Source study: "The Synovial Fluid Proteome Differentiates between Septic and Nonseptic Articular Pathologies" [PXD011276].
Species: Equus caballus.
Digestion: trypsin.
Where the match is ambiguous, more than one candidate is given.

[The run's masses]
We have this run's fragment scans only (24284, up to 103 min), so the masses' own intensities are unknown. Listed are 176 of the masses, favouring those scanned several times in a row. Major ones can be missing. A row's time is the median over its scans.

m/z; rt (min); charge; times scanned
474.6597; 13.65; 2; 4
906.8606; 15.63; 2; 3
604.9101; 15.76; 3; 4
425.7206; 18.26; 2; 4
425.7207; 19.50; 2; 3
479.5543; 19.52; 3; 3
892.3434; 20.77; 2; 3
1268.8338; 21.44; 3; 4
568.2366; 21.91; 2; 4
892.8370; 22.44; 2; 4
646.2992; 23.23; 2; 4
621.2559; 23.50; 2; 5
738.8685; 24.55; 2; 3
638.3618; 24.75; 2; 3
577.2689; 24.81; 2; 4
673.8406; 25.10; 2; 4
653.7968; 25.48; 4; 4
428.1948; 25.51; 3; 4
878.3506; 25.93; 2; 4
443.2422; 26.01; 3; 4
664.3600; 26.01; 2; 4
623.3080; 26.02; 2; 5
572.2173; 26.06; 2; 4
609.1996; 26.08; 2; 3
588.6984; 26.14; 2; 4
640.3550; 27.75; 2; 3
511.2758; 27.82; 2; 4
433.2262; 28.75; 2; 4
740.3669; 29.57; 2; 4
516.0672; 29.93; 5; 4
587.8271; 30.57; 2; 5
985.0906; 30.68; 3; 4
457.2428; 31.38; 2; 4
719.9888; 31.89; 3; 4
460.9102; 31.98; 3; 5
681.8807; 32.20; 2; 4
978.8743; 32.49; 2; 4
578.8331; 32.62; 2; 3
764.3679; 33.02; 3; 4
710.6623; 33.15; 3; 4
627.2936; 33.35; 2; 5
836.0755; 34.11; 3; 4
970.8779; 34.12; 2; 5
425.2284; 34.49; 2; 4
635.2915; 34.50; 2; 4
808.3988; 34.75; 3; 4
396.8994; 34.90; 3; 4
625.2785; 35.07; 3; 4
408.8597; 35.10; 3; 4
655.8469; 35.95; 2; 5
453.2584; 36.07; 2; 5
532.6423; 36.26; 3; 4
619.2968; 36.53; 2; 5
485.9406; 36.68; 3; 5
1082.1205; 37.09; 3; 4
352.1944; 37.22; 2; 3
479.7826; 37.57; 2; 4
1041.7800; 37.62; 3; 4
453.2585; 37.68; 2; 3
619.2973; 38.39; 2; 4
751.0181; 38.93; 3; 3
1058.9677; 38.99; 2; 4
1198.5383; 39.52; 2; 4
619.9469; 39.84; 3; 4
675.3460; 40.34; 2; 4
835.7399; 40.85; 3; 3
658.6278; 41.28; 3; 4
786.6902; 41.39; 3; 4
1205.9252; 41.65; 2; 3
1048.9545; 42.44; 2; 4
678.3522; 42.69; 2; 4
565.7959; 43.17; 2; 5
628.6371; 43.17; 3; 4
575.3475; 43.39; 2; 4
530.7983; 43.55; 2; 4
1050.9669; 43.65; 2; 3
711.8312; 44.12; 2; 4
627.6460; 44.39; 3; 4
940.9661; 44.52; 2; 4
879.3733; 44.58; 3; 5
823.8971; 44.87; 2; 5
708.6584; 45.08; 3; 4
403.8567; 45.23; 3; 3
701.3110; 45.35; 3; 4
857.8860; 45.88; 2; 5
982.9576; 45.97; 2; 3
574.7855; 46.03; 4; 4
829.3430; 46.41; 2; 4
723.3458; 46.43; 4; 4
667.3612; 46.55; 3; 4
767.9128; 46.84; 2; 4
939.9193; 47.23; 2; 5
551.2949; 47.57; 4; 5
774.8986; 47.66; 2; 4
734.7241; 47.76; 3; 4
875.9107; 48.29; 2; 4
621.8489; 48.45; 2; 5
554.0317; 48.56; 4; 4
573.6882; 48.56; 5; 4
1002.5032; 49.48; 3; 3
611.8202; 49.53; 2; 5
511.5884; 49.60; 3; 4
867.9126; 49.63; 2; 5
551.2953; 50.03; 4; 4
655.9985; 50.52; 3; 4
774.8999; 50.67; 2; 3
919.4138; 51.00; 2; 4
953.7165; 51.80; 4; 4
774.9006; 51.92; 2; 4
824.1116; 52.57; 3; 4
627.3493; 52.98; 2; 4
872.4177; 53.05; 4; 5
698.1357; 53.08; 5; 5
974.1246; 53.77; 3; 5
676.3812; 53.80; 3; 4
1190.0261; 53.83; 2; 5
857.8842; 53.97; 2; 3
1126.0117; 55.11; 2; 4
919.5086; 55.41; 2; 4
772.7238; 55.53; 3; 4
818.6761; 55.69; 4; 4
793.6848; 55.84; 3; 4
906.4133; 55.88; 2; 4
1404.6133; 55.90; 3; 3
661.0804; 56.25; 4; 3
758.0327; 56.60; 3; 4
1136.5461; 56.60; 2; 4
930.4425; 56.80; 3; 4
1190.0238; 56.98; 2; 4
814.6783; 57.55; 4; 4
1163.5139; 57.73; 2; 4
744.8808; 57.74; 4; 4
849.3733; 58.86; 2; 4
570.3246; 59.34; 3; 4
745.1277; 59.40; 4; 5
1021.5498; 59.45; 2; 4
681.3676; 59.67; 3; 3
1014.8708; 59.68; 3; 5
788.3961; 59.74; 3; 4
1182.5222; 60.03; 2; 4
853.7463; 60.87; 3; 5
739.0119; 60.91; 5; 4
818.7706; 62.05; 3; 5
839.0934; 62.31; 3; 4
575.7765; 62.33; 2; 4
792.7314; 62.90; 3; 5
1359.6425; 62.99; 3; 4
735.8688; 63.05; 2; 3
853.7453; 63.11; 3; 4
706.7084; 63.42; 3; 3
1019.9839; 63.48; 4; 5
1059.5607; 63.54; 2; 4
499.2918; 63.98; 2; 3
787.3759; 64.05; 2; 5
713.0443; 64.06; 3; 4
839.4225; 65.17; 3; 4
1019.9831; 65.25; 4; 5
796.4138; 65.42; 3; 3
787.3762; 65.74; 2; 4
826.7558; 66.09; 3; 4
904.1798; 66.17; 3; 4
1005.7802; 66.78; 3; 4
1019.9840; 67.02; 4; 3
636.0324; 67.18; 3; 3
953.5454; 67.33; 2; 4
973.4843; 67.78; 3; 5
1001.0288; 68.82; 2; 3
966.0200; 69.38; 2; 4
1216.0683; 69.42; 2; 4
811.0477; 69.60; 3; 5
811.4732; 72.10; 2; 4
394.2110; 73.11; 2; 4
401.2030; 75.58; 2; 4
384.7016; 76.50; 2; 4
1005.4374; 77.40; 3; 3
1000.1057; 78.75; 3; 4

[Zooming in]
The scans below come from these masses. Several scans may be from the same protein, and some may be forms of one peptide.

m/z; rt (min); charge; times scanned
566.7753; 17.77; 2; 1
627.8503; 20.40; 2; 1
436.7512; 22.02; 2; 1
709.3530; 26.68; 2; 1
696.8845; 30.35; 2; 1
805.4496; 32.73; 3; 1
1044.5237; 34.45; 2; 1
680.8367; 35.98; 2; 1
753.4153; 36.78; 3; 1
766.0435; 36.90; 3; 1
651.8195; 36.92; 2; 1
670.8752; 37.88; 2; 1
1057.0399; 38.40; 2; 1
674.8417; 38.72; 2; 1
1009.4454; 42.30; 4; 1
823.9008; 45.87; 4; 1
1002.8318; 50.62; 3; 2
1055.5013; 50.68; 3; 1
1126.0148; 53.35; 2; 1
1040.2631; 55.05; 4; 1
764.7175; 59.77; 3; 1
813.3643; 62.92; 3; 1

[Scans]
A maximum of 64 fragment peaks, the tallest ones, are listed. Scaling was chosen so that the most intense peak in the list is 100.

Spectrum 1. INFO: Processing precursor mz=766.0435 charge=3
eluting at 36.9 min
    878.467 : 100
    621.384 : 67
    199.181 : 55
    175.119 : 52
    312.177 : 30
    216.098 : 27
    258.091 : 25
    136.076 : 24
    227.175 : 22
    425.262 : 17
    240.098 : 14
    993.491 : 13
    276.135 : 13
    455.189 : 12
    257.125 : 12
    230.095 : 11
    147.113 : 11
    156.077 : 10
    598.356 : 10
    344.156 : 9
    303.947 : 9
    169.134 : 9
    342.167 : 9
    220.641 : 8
Peptide: LLSQQQADGSFQDPC[+57.0215]PVIHR
ID confidence: 0.90
Other candidates: none in contention
From: C4a anaphylatoxin (LOC100059239, A0A9L0R7H5)
Interpreted peaks:
m/z 175.119: y(1)
m/z 199.181: a(2)
m/z 216.098: SQ internal
m/z 227.175: b(2)
m/z 230.095: PC[+57.0215]-CO internal
m/z 257.125: QQ internal
m/z 258.091: PC[+57.0215] internal
m/z 276.135: FQ internal
m/z 312.177: y(2)
m/z 344.156: SQQ internal
m/z 425.262: y(3)
m/z 621.384: y(5)
m/z 878.467: y(7)
m/z 993.491: y(8)

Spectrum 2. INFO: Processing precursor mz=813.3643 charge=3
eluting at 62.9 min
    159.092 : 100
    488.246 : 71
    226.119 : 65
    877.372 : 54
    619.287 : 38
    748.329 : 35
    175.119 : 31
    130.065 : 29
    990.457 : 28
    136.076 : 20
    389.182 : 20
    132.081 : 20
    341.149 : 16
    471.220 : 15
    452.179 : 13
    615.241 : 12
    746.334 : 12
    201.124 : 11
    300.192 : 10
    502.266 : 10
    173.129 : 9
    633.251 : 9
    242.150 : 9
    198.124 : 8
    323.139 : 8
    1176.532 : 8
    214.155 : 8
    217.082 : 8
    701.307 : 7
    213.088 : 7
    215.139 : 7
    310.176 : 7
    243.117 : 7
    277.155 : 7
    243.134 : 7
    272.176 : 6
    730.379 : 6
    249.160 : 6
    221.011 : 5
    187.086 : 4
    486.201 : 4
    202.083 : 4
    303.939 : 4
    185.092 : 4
Peptide: EDPQYLLDSNSWIEEMPSER
ID confidence: 0.90
Other candidates: none in contention
From: C4a anaphylatoxin (LOC100059239, A0A9L0R7H5)
Interpreted peaks:
m/z 136.076: Imm-Y
m/z 159.092: Imm-W
m/z 175.119: y(1)
m/z 185.092: PS internal
m/z 198.124: PQ-CO internal
m/z 202.083: SN internal
m/z 213.088: DP internal
m/z 215.139: IE-CO internal
m/z 217.082: a(2)
m/z 226.119: PQ internal
m/z 243.134: IE internal
m/z 249.160: YL-CO internal
m/z 277.155: YL internal
m/z 341.149: DPQ internal
m/z 389.182: PQY internal
m/z 452.179: b(4)-H2O
m/z 471.220: y(4)-NH3
m/z 488.246: y(4)
m/z 502.266: PQYL internal
m/z 615.241: b(5)-H2O
m/z 619.287: y(5)
m/z 633.251: b(5)
m/z 730.379: PQYLLD internal
m/z 746.334: b(6)
m/z 748.329: y(6)
m/z 877.372: y(7)
m/z 990.457: y(8)
m/z 1176.532: y(9)

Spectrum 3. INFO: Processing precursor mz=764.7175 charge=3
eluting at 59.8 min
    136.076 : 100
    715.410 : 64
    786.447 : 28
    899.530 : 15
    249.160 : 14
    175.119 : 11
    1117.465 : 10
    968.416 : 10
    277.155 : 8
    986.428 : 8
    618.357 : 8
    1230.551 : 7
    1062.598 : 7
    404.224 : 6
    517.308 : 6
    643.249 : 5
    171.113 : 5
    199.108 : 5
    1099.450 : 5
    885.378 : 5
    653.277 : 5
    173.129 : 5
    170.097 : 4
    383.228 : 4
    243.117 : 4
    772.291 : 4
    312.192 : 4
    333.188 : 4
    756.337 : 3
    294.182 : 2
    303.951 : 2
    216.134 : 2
Peptide: LPQGC[+57.0215]AEQ[+0.9840]TMLYLAPTLAASR
ID confidence: 0.90
Other candidates: LPQ[+0.9840]GC[+57.0215]AEQTMLYLAPTLAASR (confidence 0.10)
From: C4a anaphylatoxin (LOC100059239, A0A9L0R7H5)
Interpreted peaks (best match):
m/z 136.076: Imm-Y
m/z 171.113: PT-CO internal
m/z 175.119: y(1)
m/z 199.108: PT internal
m/z 249.160: LY-CO internal
m/z 277.155: LY internal
m/z 294.182: PTL-H2O internal
m/z 312.192: PTL internal
m/z 333.188: y(3)
m/z 383.228: LAPT internal
m/z 404.224: y(4)
m/z 517.308: y(5)
m/z 618.357: y(6)
m/z 643.249: PQGC[+57.0215]AE internal
m/z 715.410: y(7)
m/z 756.337: b(7)
m/z 786.447: y(8)
m/z 885.378: b(8)
m/z 899.530: y(9)
m/z 968.416: b(9)-H2O
m/z 986.428: b(9)
m/z 1062.598: y(10)
m/z 1099.450: b(10)-H2O
m/z 1117.465: b(10)
m/z 1230.551: b(11)

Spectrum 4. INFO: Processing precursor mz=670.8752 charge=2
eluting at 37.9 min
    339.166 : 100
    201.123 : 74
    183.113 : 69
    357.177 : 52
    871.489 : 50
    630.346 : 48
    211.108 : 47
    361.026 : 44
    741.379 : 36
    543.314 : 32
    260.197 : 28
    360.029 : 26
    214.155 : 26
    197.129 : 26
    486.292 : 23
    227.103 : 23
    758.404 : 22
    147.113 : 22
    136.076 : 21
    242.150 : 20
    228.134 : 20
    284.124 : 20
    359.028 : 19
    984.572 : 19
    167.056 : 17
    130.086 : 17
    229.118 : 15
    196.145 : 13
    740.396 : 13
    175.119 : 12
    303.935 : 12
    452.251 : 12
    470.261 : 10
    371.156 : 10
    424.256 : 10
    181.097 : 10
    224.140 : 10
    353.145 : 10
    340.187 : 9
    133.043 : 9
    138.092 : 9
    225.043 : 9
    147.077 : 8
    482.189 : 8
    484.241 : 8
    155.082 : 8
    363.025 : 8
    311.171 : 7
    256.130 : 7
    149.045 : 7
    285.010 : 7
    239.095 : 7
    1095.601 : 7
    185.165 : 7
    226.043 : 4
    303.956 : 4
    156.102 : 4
Peptide: EVQLIQSGPELK
ID confidence: 0.99
Other candidates: none in contention
From: Ig-like domain-containing protein (A0A3Q2H306)
Interpreted peaks:
m/z 130.086: y(1)-NH3
m/z 147.113: y(1)
m/z 155.082: GP internal
m/z 201.123: a(2)
m/z 211.108: b(2)-H2O
m/z 214.155: QL-CO internal
m/z 227.103: PE internal
m/z 228.134: VQ internal
m/z 229.118: b(2)
m/z 242.150: QL internal
m/z 260.197: y(2)
m/z 284.124: GPE internal
m/z 339.166: b(3)-H2O
m/z 340.187: PEL internal
m/z 357.177: b(3)
m/z 371.156: SGPE internal
m/z 452.251: b(4)-H2O
m/z 470.261: b(4)
m/z 486.292: y(4)
m/z 543.314: y(5)
m/z 630.346: y(6)
m/z 740.396: y(7)-H2O
m/z 741.379: y(7)-NH3
m/z 758.404: y(7)
m/z 871.489: y(8)
m/z 984.572: y(9)
m/z 1095.601: y(10)-NH3

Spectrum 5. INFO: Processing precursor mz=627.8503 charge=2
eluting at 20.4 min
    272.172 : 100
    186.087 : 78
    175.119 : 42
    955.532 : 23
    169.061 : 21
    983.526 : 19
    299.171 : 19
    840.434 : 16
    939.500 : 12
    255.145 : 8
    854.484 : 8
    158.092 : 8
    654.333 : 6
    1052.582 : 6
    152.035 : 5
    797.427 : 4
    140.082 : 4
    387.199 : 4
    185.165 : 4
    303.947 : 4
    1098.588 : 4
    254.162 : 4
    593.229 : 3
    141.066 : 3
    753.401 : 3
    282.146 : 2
Peptide: GQIVSVNREPR
ID confidence: 0.99
Other candidates: none in contention
From: C4a anaphylatoxin (LOC100059239, A0A9L0R7H5)
Interpreted peaks:
m/z 158.092: a(2)
m/z 169.061: b(2)-NH3
m/z 175.119: y(1)
m/z 186.087: b(2)
m/z 254.162: y(2)-H2O
m/z 255.145: y(2)-NH3
m/z 272.172: y(2)
m/z 282.146: b(3)-NH3
m/z 299.171: b(3)
m/z 654.333: y(5)-NH3
m/z 753.401: y(6)-NH3
m/z 840.434: y(7)-NH3
m/z 854.484: b(8)
m/z 939.500: y(8)-NH3
m/z 955.532: a(9)
m/z 983.526: b(9)
m/z 1052.582: y(9)-NH3

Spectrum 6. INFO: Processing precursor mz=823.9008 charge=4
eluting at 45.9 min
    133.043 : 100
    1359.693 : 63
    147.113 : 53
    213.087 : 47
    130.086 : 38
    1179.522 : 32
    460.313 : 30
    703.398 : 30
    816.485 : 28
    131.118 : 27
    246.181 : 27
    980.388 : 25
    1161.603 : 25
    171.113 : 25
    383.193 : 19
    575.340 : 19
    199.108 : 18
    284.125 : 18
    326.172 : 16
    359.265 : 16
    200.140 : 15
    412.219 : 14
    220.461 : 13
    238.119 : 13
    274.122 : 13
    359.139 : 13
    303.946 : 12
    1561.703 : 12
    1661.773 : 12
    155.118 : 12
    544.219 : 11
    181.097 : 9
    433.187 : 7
Peptide: KAPDAGGC[+57.0215]VHADPDLGVLC[+57.0215]PTGC[+57.0215]QLQDTLVK
ID confidence: 0.90
Other candidates: none in contention
From: Fibrinogen beta chain (FGB, F6PH38)
Interpreted peaks:
m/z 130.086: y(1)-NH3
m/z 133.043: Imm-C(cam)
m/z 147.113: y(1)
m/z 171.113: LG internal
m/z 181.097: PT-H2O internal
m/z 199.108: PT internal
m/z 200.140: b(2)
m/z 213.087: PD internal
m/z 246.181: y(2)
m/z 274.122: LC[+57.0215] internal
m/z 284.125: APD internal
m/z 326.172: PDL internal
m/z 359.139: C[+57.0215]PT internal
m/z 359.265: y(3)
m/z 383.193: PDLG internal
m/z 412.219: b(4)
m/z 460.313: y(4)
m/z 544.219: PTGC[+57.0215]Q internal
m/z 575.340: y(5)
m/z 703.398: y(6)
m/z 816.485: y(7)
m/z 1161.603: y(10)
m/z 1179.522: b(12)
m/z 1359.693: y(12)
m/z 1561.703: b(16)

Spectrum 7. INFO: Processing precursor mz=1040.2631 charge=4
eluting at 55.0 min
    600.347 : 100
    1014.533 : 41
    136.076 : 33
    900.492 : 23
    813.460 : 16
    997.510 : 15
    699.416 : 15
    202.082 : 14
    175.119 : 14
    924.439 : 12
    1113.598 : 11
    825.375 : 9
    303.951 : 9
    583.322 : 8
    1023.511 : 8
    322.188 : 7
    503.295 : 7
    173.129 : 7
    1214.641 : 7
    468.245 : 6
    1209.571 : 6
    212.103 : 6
Peptide: [-17.0265]-QLKDNENVVGEYSSELEKHQLYIDETVNSNVPTNIR
ID confidence: 0.90
Other candidates: none in contention
From: Fibrinogen beta chain (FGB, F6PH38)
Interpreted peaks:
m/z 136.076: Imm-Y
m/z 175.119: y(1)
m/z 202.082: NS internal
m/z 468.245: b(4)
m/z 503.295: y(4)
m/z 583.322: y(5)-NH3
m/z 600.347: y(5)
m/z 699.416: y(6)
m/z 813.460: y(7)
m/z 825.375: b(7)
m/z 900.492: y(8)
m/z 924.439: b(8)
m/z 997.510: y(9)-NH3
m/z 1014.533: y(9)
m/z 1023.511: b(9)
m/z 1113.598: y(10)
m/z 1209.571: b(11)
m/z 1214.641: y(11)

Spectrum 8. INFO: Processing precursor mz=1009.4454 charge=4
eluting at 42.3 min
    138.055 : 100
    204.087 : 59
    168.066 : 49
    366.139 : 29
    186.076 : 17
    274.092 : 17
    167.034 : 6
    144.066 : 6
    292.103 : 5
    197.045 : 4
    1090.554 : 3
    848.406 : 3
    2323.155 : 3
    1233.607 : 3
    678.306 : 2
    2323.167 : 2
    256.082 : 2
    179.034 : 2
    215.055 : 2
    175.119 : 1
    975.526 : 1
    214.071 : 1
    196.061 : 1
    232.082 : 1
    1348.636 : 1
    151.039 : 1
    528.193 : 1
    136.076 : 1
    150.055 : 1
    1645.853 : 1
Peptide: no peptide assigned

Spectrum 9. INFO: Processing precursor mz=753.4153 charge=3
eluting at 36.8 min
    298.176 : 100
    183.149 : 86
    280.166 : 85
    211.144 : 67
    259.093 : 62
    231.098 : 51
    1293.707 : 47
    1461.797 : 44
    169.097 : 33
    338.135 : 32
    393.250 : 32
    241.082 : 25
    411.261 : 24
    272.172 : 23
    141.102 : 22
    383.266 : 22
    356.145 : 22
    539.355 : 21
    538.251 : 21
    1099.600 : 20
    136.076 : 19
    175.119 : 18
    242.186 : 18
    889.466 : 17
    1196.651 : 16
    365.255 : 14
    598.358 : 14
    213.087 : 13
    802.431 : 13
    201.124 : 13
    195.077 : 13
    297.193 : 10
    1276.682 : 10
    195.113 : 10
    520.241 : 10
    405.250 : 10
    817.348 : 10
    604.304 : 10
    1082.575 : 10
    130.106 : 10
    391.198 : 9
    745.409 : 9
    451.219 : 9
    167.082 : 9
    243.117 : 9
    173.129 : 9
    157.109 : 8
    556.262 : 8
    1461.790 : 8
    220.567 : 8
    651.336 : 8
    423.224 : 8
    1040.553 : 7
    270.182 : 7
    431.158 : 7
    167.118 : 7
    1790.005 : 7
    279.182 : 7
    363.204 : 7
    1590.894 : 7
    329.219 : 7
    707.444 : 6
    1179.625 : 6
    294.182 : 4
Peptide: EEPLSLKPAPPPISGPGYRPR
ID confidence: 0.99
Other candidates: none in contention
From: Fibrinogen beta chain (FGB, F6PH38)
Interpreted peaks:
m/z 136.076: Imm-Y
m/z 157.109: y(1)-H2O
m/z 175.119: y(1)
m/z 231.098: a(2)
m/z 241.082: b(2)-H2O
m/z 259.093: b(2)
m/z 272.172: y(2)
m/z 280.166: PLS-H2O internal
m/z 297.193: KPA internal
m/z 298.176: PLS internal
m/z 329.219: SLK internal
m/z 338.135: b(3)-H2O
m/z 356.145: b(3)
m/z 363.204: PAPP internal
m/z 405.250: PPPI internal
m/z 411.261: PLSL internal
m/z 451.219: b(4)-H2O
m/z 538.251: b(5)-H2O
m/z 539.355: PLSLK internal
m/z 556.262: b(5)
m/z 651.336: b(6)-H2O
m/z 745.409: y(6)
m/z 802.431: y(7)
m/z 889.466: y(8)
m/z 1082.575: y(10)-NH3
m/z 1099.600: y(10)
m/z 1179.625: y(11)-NH3
m/z 1196.651: y(11)
m/z 1276.682: y(12)-NH3
m/z 1293.707: y(12)
m/z 1461.797: y(14)
m/z 1790.005: y(17)

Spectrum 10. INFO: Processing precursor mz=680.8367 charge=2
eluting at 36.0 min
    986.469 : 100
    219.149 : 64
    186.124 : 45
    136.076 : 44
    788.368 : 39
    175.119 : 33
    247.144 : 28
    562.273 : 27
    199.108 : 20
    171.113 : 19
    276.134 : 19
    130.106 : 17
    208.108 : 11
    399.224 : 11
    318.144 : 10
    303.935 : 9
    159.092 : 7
Peptide: VFQPTPEGSGWR
ID confidence: 0.90
Other candidates: none in contention
From: Meteorin-like protein (METRNL, A0A3Q2HN85)
Interpreted peaks:
m/z 159.092: Imm-W
m/z 171.113: PT-CO internal
m/z 175.119: y(1)
m/z 199.108: PT internal
m/z 219.149: a(2)
m/z 247.144: b(2)
m/z 276.134: FQ internal
m/z 562.273: y(5)
m/z 788.368: y(7)
m/z 986.469: y(9)

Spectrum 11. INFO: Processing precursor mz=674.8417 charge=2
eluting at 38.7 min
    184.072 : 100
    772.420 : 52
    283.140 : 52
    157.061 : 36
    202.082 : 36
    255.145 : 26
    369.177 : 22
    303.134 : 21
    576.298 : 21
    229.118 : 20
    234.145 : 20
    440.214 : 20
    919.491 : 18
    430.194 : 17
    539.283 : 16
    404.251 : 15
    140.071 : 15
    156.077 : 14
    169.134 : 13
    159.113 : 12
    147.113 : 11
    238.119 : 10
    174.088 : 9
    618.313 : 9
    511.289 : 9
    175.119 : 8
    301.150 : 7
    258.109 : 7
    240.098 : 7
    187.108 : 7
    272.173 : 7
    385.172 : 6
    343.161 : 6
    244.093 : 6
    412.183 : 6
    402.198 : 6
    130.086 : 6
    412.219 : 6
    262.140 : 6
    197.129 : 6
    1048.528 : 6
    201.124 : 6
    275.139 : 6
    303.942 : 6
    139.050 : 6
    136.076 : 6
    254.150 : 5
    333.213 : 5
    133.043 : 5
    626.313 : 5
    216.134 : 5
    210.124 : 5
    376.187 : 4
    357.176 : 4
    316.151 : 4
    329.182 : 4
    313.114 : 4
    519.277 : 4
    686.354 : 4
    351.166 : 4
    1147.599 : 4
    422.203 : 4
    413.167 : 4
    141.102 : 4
Peptide: [+57.0215]-GSVEFPVGDAVSK
ID confidence: 0.65
Other candidates: other (confidence 0.35)
From: C4a anaphylatoxin (LOC100059239, A0A9L0R7H5), if the peptide is right
Interpreted peaks:
m/z 130.086: y(1)-NH3
m/z 147.113: y(1)
m/z 159.113: SV-CO internal
m/z 169.134: PV-CO internal
m/z 174.088: a(2)
m/z 184.072: b(2)-H2O
m/z 187.108: SV internal
m/z 197.129: PV internal
m/z 201.124: VE-CO internal
m/z 202.082: b(2)
m/z 216.134: y(2)-H2O
m/z 229.118: VE internal
m/z 234.145: y(2)
m/z 244.093: GDA internal
m/z 254.150: PVG internal
m/z 283.140: b(3)-H2O
m/z 301.150: b(3)
m/z 316.151: SVE internal
m/z 329.182: y(7)-H2O 2+
m/z 333.213: y(3)
m/z 343.161: VGDA internal
m/z 369.177: PVGD internal
m/z 376.187: VEF internal
m/z 402.198: a(4)
m/z 404.251: y(4)
m/z 412.183: b(4)-H2O
m/z 430.194: b(4)
m/z 440.214: PVGDA internal
m/z 519.277: y(5)
m/z 539.283: PVGDAV internal
m/z 576.298: y(6)
m/z 772.420: y(8)
m/z 919.491: y(9)
m/z 1048.528: y(10)
m/z 1147.599: y(11)

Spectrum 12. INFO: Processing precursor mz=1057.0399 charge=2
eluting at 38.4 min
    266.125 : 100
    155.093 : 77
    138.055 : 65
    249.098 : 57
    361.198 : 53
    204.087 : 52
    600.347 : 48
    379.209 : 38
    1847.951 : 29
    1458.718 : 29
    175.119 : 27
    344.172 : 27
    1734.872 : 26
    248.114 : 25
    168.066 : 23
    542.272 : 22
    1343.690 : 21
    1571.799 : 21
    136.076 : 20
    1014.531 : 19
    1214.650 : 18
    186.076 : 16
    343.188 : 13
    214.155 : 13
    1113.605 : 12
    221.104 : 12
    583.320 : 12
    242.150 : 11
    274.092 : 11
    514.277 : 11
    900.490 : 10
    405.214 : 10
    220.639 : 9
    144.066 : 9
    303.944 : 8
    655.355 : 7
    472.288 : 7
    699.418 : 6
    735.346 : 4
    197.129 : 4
Relative to scan 7, the neutral mass is about 2044.96 Da lighter. Recurring here: scan 7's y(1), y(5), y(6), y(8), y(9), y(10) and y(11).
Peptide: HQLYIDETVNSNVPTNIR
ID confidence: 0.99
Other candidates: none in contention
From: Fibrinogen beta chain (FGB, F6PH38)
Interpreted peaks:
m/z 136.076: Imm-Y
m/z 175.119: y(1)
m/z 197.129: VP internal
m/z 214.155: QL-CO internal
m/z 242.150: QL internal
m/z 248.114: b(2)-H2O
m/z 249.098: b(2)-NH3
m/z 266.125: b(2)
m/z 361.198: b(3)-H2O
m/z 379.209: b(3)
m/z 405.214: QLY internal
m/z 514.277: a(4)
m/z 542.272: b(4)
m/z 583.320: y(5)-NH3
m/z 600.347: y(5)
m/z 655.355: b(5)
m/z 699.418: y(6)
m/z 900.490: y(8)
m/z 1014.531: y(9)
m/z 1113.605: y(10)
m/z 1214.650: y(11)
m/z 1343.690: y(12)
m/z 1458.718: y(13)
m/z 1571.799: y(14)
m/z 1734.872: y(15)
m/z 1847.951: y(16)

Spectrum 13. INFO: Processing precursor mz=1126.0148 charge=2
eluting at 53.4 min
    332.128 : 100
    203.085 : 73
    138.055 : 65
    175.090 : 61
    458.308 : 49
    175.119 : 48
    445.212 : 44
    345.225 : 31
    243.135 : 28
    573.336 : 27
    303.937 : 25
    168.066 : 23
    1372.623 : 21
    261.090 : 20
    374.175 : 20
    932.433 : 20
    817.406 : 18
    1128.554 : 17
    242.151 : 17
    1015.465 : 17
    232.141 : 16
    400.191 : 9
Peptide: AMELLQEEDLM[+15.9949]DEDDIAVR
ID confidence: 0.99
Other candidates: none in contention
From: C4a anaphylatoxin (LOC100059239, A0A9L0R7H5)
Interpreted peaks:
m/z 175.090: a(2)
m/z 175.119: y(1)
m/z 203.085: b(2)
m/z 242.151: LQ internal
m/z 243.135: EL internal
m/z 261.090: ME internal
m/z 332.128: b(3)
m/z 345.225: y(3)
m/z 374.175: MEL internal
m/z 445.212: b(4)
m/z 458.308: y(4)
m/z 573.336: y(5)
m/z 817.406: y(7)
m/z 932.433: y(8)
m/z 1015.465: y(9)-CH4SO
m/z 1128.554: y(10)-CH4SO
m/z 1372.623: y(12)-CH4SO

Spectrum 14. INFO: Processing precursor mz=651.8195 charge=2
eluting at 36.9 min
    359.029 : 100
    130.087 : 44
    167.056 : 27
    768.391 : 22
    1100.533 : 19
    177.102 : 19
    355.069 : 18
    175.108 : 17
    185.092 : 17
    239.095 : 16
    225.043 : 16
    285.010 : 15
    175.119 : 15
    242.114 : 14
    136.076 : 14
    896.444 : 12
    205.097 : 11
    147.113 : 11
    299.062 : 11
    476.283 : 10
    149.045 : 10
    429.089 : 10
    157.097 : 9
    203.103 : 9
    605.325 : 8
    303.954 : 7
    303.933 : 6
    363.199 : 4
Peptide: TTGFQYELTSR
ID confidence: 0.99
Other candidates: none in contention
From: Meteorin-like protein (METRNL, A0A3Q2HN85)
Interpreted peaks:
m/z 136.076: Imm-Y
m/z 175.108: a(2)
m/z 175.119: y(1)
m/z 185.092: b(2)-H2O
m/z 203.103: b(2)
m/z 242.114: b(3)-H2O
m/z 363.199: y(3)
m/z 476.283: y(4)
m/z 605.325: y(5)
m/z 768.391: y(6)
m/z 896.444: y(7)
m/z 1100.533: y(9)

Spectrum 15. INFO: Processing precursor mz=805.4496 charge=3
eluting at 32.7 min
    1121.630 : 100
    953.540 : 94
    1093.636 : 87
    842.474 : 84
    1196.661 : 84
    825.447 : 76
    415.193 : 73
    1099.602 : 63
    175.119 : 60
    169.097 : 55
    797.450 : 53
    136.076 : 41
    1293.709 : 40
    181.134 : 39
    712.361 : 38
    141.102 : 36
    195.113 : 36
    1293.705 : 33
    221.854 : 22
Compared with scan 9, the neutral mass is about 156.10 Da heavier. The peaks in common include scan 9's y(1), y(10), y(11) and y(12). Moved by the same mass: scan 9's b(2) to 415.193 (b(3) here), b(5) to 712.361 (b(6) here).
Peptide: REEPLSLKPAPPPISGPGYRPR
ID confidence: 0.90
Other candidates: none in contention
From: Fibrinogen beta chain (FGB, F6PH38)
Interpreted peaks:
m/z 136.076: Imm-Y
m/z 141.102: PA-CO internal
m/z 169.097: PA internal
m/z 175.119: y(1)
m/z 195.113: PP internal
m/z 415.193: b(3)
m/z 712.361: b(6)
m/z 797.450: a(7)
m/z 825.447: b(7)
m/z 953.540: b(8)
m/z 1093.636: a(10)
m/z 1099.602: y(10)
m/z 1121.630: b(10)
m/z 1196.661: y(11)
m/z 1293.705: y(12)

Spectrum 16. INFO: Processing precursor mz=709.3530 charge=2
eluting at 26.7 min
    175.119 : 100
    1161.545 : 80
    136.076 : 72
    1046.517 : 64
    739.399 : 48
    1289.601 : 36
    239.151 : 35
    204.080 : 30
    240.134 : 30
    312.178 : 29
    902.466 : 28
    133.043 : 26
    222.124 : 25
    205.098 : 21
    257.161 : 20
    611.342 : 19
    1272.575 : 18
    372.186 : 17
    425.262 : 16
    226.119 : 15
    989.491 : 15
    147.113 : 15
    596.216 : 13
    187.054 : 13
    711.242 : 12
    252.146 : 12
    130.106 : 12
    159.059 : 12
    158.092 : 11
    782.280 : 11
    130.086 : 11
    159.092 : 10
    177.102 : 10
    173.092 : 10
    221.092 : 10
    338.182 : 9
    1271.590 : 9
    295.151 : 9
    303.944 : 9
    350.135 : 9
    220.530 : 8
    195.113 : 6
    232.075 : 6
Peptide: KQDGSYGAWLHR
ID confidence: 0.99
Other candidates: none in contention
From: C4a anaphylatoxin (LOC100059239, A0A9L0R7H5)
Interpreted peaks:
m/z 136.076: Imm-Y
m/z 158.092: y(1)-NH3
m/z 159.092: Imm-W
m/z 175.119: y(1)
m/z 221.092: YG internal
m/z 239.151: b(2)-H2O
m/z 240.134: b(2)-NH3
m/z 257.161: b(2)
m/z 295.151: y(2)-NH3
m/z 312.178: y(2)
m/z 372.186: b(3)
m/z 425.262: y(3)
m/z 611.342: y(4)
m/z 739.399: y(6)
m/z 902.466: y(7)
m/z 989.491: y(8)
m/z 1046.517: y(9)
m/z 1161.545: y(10)
m/z 1271.590: y(11)-H2O
m/z 1272.575: y(11)-NH3
m/z 1289.601: y(11)

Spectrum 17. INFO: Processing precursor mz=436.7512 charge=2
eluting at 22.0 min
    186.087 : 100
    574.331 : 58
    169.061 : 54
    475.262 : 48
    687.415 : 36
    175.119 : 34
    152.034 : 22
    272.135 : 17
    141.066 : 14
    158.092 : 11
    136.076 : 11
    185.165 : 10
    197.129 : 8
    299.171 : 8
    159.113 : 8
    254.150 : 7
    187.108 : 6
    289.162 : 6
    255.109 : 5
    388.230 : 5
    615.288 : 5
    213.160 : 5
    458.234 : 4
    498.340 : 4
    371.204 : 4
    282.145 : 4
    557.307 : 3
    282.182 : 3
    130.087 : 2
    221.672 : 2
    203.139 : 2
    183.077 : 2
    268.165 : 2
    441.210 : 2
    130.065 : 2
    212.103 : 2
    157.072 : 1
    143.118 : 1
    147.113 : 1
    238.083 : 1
Against scan 5, this peptide measures about 382.20 Da lighter. The peaks in common include scan 5's b(2), b(3) and y(1).
Peptide: GQIVSVNR
ID confidence: 0.99
Other candidates: none in contention
From: C4a anaphylatoxin (LOC100059239, A0A9L0R7H5)
Interpreted peaks:
m/z 158.092: a(2)
m/z 159.113: VS-CO internal
m/z 169.061: b(2)-NH3
m/z 175.119: y(1)
m/z 185.165: IV-CO internal
m/z 186.087: b(2)
m/z 187.108: VS internal
m/z 213.160: IV internal
m/z 272.135: y(2)-NH3
m/z 282.145: b(3)-NH3
m/z 289.162: y(2)
m/z 299.171: b(3)
m/z 371.204: y(3)-NH3
m/z 388.230: y(3)
m/z 458.234: y(4)-NH3
m/z 475.262: y(4)
m/z 557.307: y(5)-NH3
m/z 574.331: y(5)
m/z 687.415: y(6)

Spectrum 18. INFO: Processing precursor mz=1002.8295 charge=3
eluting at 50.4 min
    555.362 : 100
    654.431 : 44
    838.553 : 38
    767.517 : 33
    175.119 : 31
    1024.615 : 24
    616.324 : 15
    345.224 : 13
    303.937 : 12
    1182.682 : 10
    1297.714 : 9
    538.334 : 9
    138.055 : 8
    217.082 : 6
Peptide: LSSGSVSETQNFEQNTDGTGQ[+0.9840]AIVPIAVR
ID confidence: 0.85
Other candidates: other (confidence 0.15)
From: C4a anaphylatoxin (LOC100059239, A0A9L0R7H5)
Interpreted peaks:
m/z 175.119: y(1)
m/z 217.082: SE internal
m/z 345.224: y(3)
m/z 538.334: y(5)-NH3
m/z 555.362: y(5)
m/z 654.431: y(6)
m/z 767.517: y(7)
m/z 838.553: y(8)
m/z 1024.615: y(10)
m/z 1182.682: y(12)
m/z 1297.714: y(13)

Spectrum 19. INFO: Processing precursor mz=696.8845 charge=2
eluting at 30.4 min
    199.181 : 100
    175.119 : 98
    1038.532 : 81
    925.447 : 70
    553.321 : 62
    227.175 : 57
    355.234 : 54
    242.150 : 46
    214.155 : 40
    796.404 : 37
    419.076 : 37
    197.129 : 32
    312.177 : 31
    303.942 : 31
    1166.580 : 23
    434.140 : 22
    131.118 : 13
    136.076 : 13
Peptide: ILQIENEGAIHR
ID confidence: 0.99
Other candidates: none in contention
From: C4a anaphylatoxin (LOC100059239, A0A9L0R7H5)
Interpreted peaks:
m/z 175.119: y(1)
m/z 199.181: a(2)
m/z 214.155: LQ-CO internal
m/z 227.175: b(2)
m/z 242.150: LQ internal
m/z 312.177: y(2)
m/z 355.234: b(3)
m/z 553.321: y(5)
m/z 796.404: y(7)
m/z 925.447: y(8)
m/z 1038.532: y(9)
m/z 1166.580: y(10)

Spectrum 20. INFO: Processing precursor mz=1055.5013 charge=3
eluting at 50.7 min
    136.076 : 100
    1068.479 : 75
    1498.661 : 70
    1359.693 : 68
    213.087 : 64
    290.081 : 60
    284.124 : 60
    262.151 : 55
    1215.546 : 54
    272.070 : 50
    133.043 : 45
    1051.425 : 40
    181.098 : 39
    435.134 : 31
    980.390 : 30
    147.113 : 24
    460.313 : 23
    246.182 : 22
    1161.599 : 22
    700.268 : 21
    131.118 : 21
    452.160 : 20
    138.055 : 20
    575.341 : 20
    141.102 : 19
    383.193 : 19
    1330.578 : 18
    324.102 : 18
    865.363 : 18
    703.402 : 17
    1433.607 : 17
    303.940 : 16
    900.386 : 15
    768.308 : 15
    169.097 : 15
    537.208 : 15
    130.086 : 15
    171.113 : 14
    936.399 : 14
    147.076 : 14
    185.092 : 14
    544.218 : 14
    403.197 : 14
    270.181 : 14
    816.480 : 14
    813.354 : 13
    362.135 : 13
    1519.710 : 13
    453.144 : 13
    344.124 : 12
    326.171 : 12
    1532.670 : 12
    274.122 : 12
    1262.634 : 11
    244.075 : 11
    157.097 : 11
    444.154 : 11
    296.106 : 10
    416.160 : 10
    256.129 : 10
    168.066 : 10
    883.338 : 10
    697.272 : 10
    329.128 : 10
Against scan 6, this peptide measures about 128.09 Da lighter. The peaks in common include that scan's y(1), y(2), y(4), y(5), y(6), y(7), y(10) and y(12). Shifted by that mass: that scan's b(4) to 284.124 (b(3) here), b(12) to 1051.425 (b(11) here), b(16) to 1433.607 (b(15) here).
Peptide: APDAGGC[+57.0215]VHADPDLGVLC[+57.0215]PTGC[+57.0215]QLQDTLVK
ID confidence: 0.99
Other candidates: none in contention
From: Fibrinogen beta chain (FGB, F6PH38)
Interpreted peaks:
m/z 130.086: y(1)-NH3
m/z 133.043: Imm-C(cam)
m/z 141.102: a(2)
m/z 147.113: y(1)
m/z 169.097: b(2)
m/z 246.182: y(2)
m/z 256.129: a(3)
m/z 270.181: LGV internal
m/z 284.124: b(3)
m/z 326.171: PDL internal
m/z 383.193: PDLG internal
m/z 416.160: C[+57.0215]PTG internal
m/z 460.313: y(4)
m/z 544.218: PTGC[+57.0215]Q internal
m/z 575.341: y(5)
m/z 703.402: y(6)
m/z 816.480: y(7)
m/z 865.363: b(9)
m/z 936.399: b(10)
m/z 1051.425: b(11)
m/z 1161.599: y(10)
m/z 1262.634: y(11)
m/z 1359.693: y(12)
m/z 1433.607: b(15)
m/z 1519.710: y(13)
m/z 1532.670: b(16)

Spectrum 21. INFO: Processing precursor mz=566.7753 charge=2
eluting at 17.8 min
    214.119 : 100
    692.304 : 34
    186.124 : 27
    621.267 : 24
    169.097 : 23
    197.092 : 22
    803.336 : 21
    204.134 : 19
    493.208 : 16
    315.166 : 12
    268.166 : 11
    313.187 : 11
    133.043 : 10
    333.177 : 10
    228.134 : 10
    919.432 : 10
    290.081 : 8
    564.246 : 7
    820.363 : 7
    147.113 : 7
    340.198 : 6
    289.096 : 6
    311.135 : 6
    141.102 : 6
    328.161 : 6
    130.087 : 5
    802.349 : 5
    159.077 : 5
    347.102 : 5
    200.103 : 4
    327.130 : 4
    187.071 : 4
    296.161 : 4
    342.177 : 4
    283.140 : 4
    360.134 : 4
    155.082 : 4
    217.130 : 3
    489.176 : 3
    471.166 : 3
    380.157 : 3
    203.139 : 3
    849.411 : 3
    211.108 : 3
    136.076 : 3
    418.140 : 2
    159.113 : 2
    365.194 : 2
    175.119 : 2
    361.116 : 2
Peptide: VNVQAGAC[+57.0215]EGK
ID confidence: 0.99
Other candidates: none in contention
From: C4a anaphylatoxin (LOC100059239, A0A9L0R7H5)
Interpreted peaks:
m/z 130.087: y(1)-NH3
m/z 133.043: Imm-C(cam)
m/z 147.113: y(1)
m/z 159.077: EG-CO internal
m/z 186.124: a(2)
m/z 187.071: EG internal
m/z 197.092: b(2)-NH3
m/z 200.103: QA internal
m/z 204.134: y(2)
m/z 214.119: b(2)
m/z 228.134: VQ internal
m/z 289.096: GAC[+57.0215] internal
m/z 290.081: C[+57.0215]E internal
m/z 296.161: b(3)-NH3
m/z 311.135: y(6) 2+
m/z 313.187: b(3)
m/z 315.166: y(3)-H2O
m/z 328.161: QAGA internal
m/z 333.177: y(3)
m/z 342.177: NVQ internal
m/z 347.102: C[+57.0215]EG internal
m/z 360.134: AGAC[+57.0215] internal
m/z 361.116: AC[+57.0215]E internal
m/z 418.140: GAC[+57.0215]E internal
m/z 493.208: y(4)
m/z 564.246: y(5)
m/z 621.267: y(6)
m/z 692.304: y(7)
m/z 802.349: y(8)-H2O
m/z 803.336: y(8)-NH3
m/z 820.363: y(8)
m/z 919.432: y(9)

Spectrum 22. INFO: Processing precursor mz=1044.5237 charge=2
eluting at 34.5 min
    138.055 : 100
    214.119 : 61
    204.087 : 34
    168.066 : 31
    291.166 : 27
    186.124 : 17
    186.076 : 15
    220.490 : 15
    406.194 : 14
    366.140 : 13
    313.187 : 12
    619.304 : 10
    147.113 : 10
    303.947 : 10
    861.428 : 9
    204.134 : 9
Relative to scan 21, the neutral mass is about 955.50 Da heavier. Shared peaks include that scan's b(2), b(3), y(1) and y(2).
Peptide: VNVQAGAC[+57.0215]EGKLELNVDSGK
ID confidence: 0.90
Other candidates: none in contention
From: C4a anaphylatoxin (LOC100059239, A0A9L0R7H5)
Interpreted peaks:
m/z 147.113: y(1)
m/z 186.124: a(2)
m/z 204.134: y(2)
m/z 214.119: b(2)
m/z 291.166: y(3)
m/z 313.187: b(3)
m/z 406.194: y(4)
m/z 619.304: y(6)
m/z 861.428: y(8)

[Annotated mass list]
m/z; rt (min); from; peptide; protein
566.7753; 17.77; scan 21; VNVQAGAC[+57.0215]EGK; C4a anaphylatoxin (A0A9L0R7H5)
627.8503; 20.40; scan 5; GQIVSVNREPR; C4a anaphylatoxin (A0A9L0R7H5)
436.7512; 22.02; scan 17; GQIVSVNR; C4a anaphylatoxin (A0A9L0R7H5)
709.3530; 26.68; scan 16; KQDGSYGAWLHR; C4a anaphylatoxin (A0A9L0R7H5)
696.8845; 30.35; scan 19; ILQIENEGAIHR; C4a anaphylatoxin (A0A9L0R7H5)
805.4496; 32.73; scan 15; REEPLSLKPAPPPISGPGYRPR; FGB
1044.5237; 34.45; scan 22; VNVQAGAC[+57.0215]EGKLELNVDSGK; C4a anaphylatoxin (A0A9L0R7H5)
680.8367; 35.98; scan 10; VFQPTPEGSGWR; METRNL
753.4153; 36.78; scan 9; EEPLSLKPAPPPISGPGYRPR; FGB
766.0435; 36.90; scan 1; LLSQQQADGSFQDPC[+57.0215]PVIHR; C4a anaphylatoxin (A0A9L0R7H5)
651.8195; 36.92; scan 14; TTGFQYELTSR; METRNL
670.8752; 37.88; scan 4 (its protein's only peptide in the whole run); EVQLIQSGPELK; Ig-like domain-containing protein (A0A3Q2H306) (rests on one peptide)
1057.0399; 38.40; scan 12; HQLYIDETVNSNVPTNIR; FGB
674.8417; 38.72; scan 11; [+57.0215]-GSVEFPVGDAVSK (uncertain); C4a anaphylatoxin (A0A9L0R7H5), if the peptide is right
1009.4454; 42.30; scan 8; unknown; -
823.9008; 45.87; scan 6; KAPDAGGC[+57.0215]VHADPDLGVLC[+57.0215]PTGC[+57.0215]QLQDTLVK; FGB
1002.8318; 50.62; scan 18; LSSGSVSETQNFEQNTDGTGQ[+0.9840]AIVPIAVR; C4a anaphylatoxin (A0A9L0R7H5)
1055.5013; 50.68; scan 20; APDAGGC[+57.0215]VHADPDLGVLC[+57.0215]PTGC[+57.0215]QLQDTLVK; FGB
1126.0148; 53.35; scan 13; AMELLQEEDLM[+15.9949]DEDDIAVR; C4a anaphylatoxin (A0A9L0R7H5)
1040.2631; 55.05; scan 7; [-17.0265]-QLKDNENVVGEYSSELEKHQLYIDETVNSNVPTNIR; FGB
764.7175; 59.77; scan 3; LPQGC[+57.0215]AEQ[+0.9840]TMLYLAPTLAASR (site uncertain); C4a anaphylatoxin (A0A9L0R7H5)
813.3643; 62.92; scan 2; EDPQYLLDSNSWIEEMPSER; C4a anaphylatoxin (A0A9L0R7H5)

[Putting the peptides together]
- Scans 1, 2, 3, 5, 13, 16, 17, 18, 19, 21 and 22: 11 peptides of C4a anaphylatoxin (LOC100059239, A0A9L0R7H5). These scans cover residues 409-437, 513-523, 560-579, 757-775, 930-941, 1006-1026, 1061-1072, 1107-1126 and 1697-1716 of its 1744 residues. Scan 11 may belong here too.
- Scans 6, 7, 9, 12, 15 and 20: 6 peptides of Fibrinogen beta chain (FGB, F6PH38). These scans cover residues 57-78, 92-122 and 165-200 of its 495 residues.
- Scans 10 and 14: 2 peptides of Meteorin-like protein (METRNL, A0A3Q2HN85). These scans cover residues 162-172 and 253-264 of its 324 residues.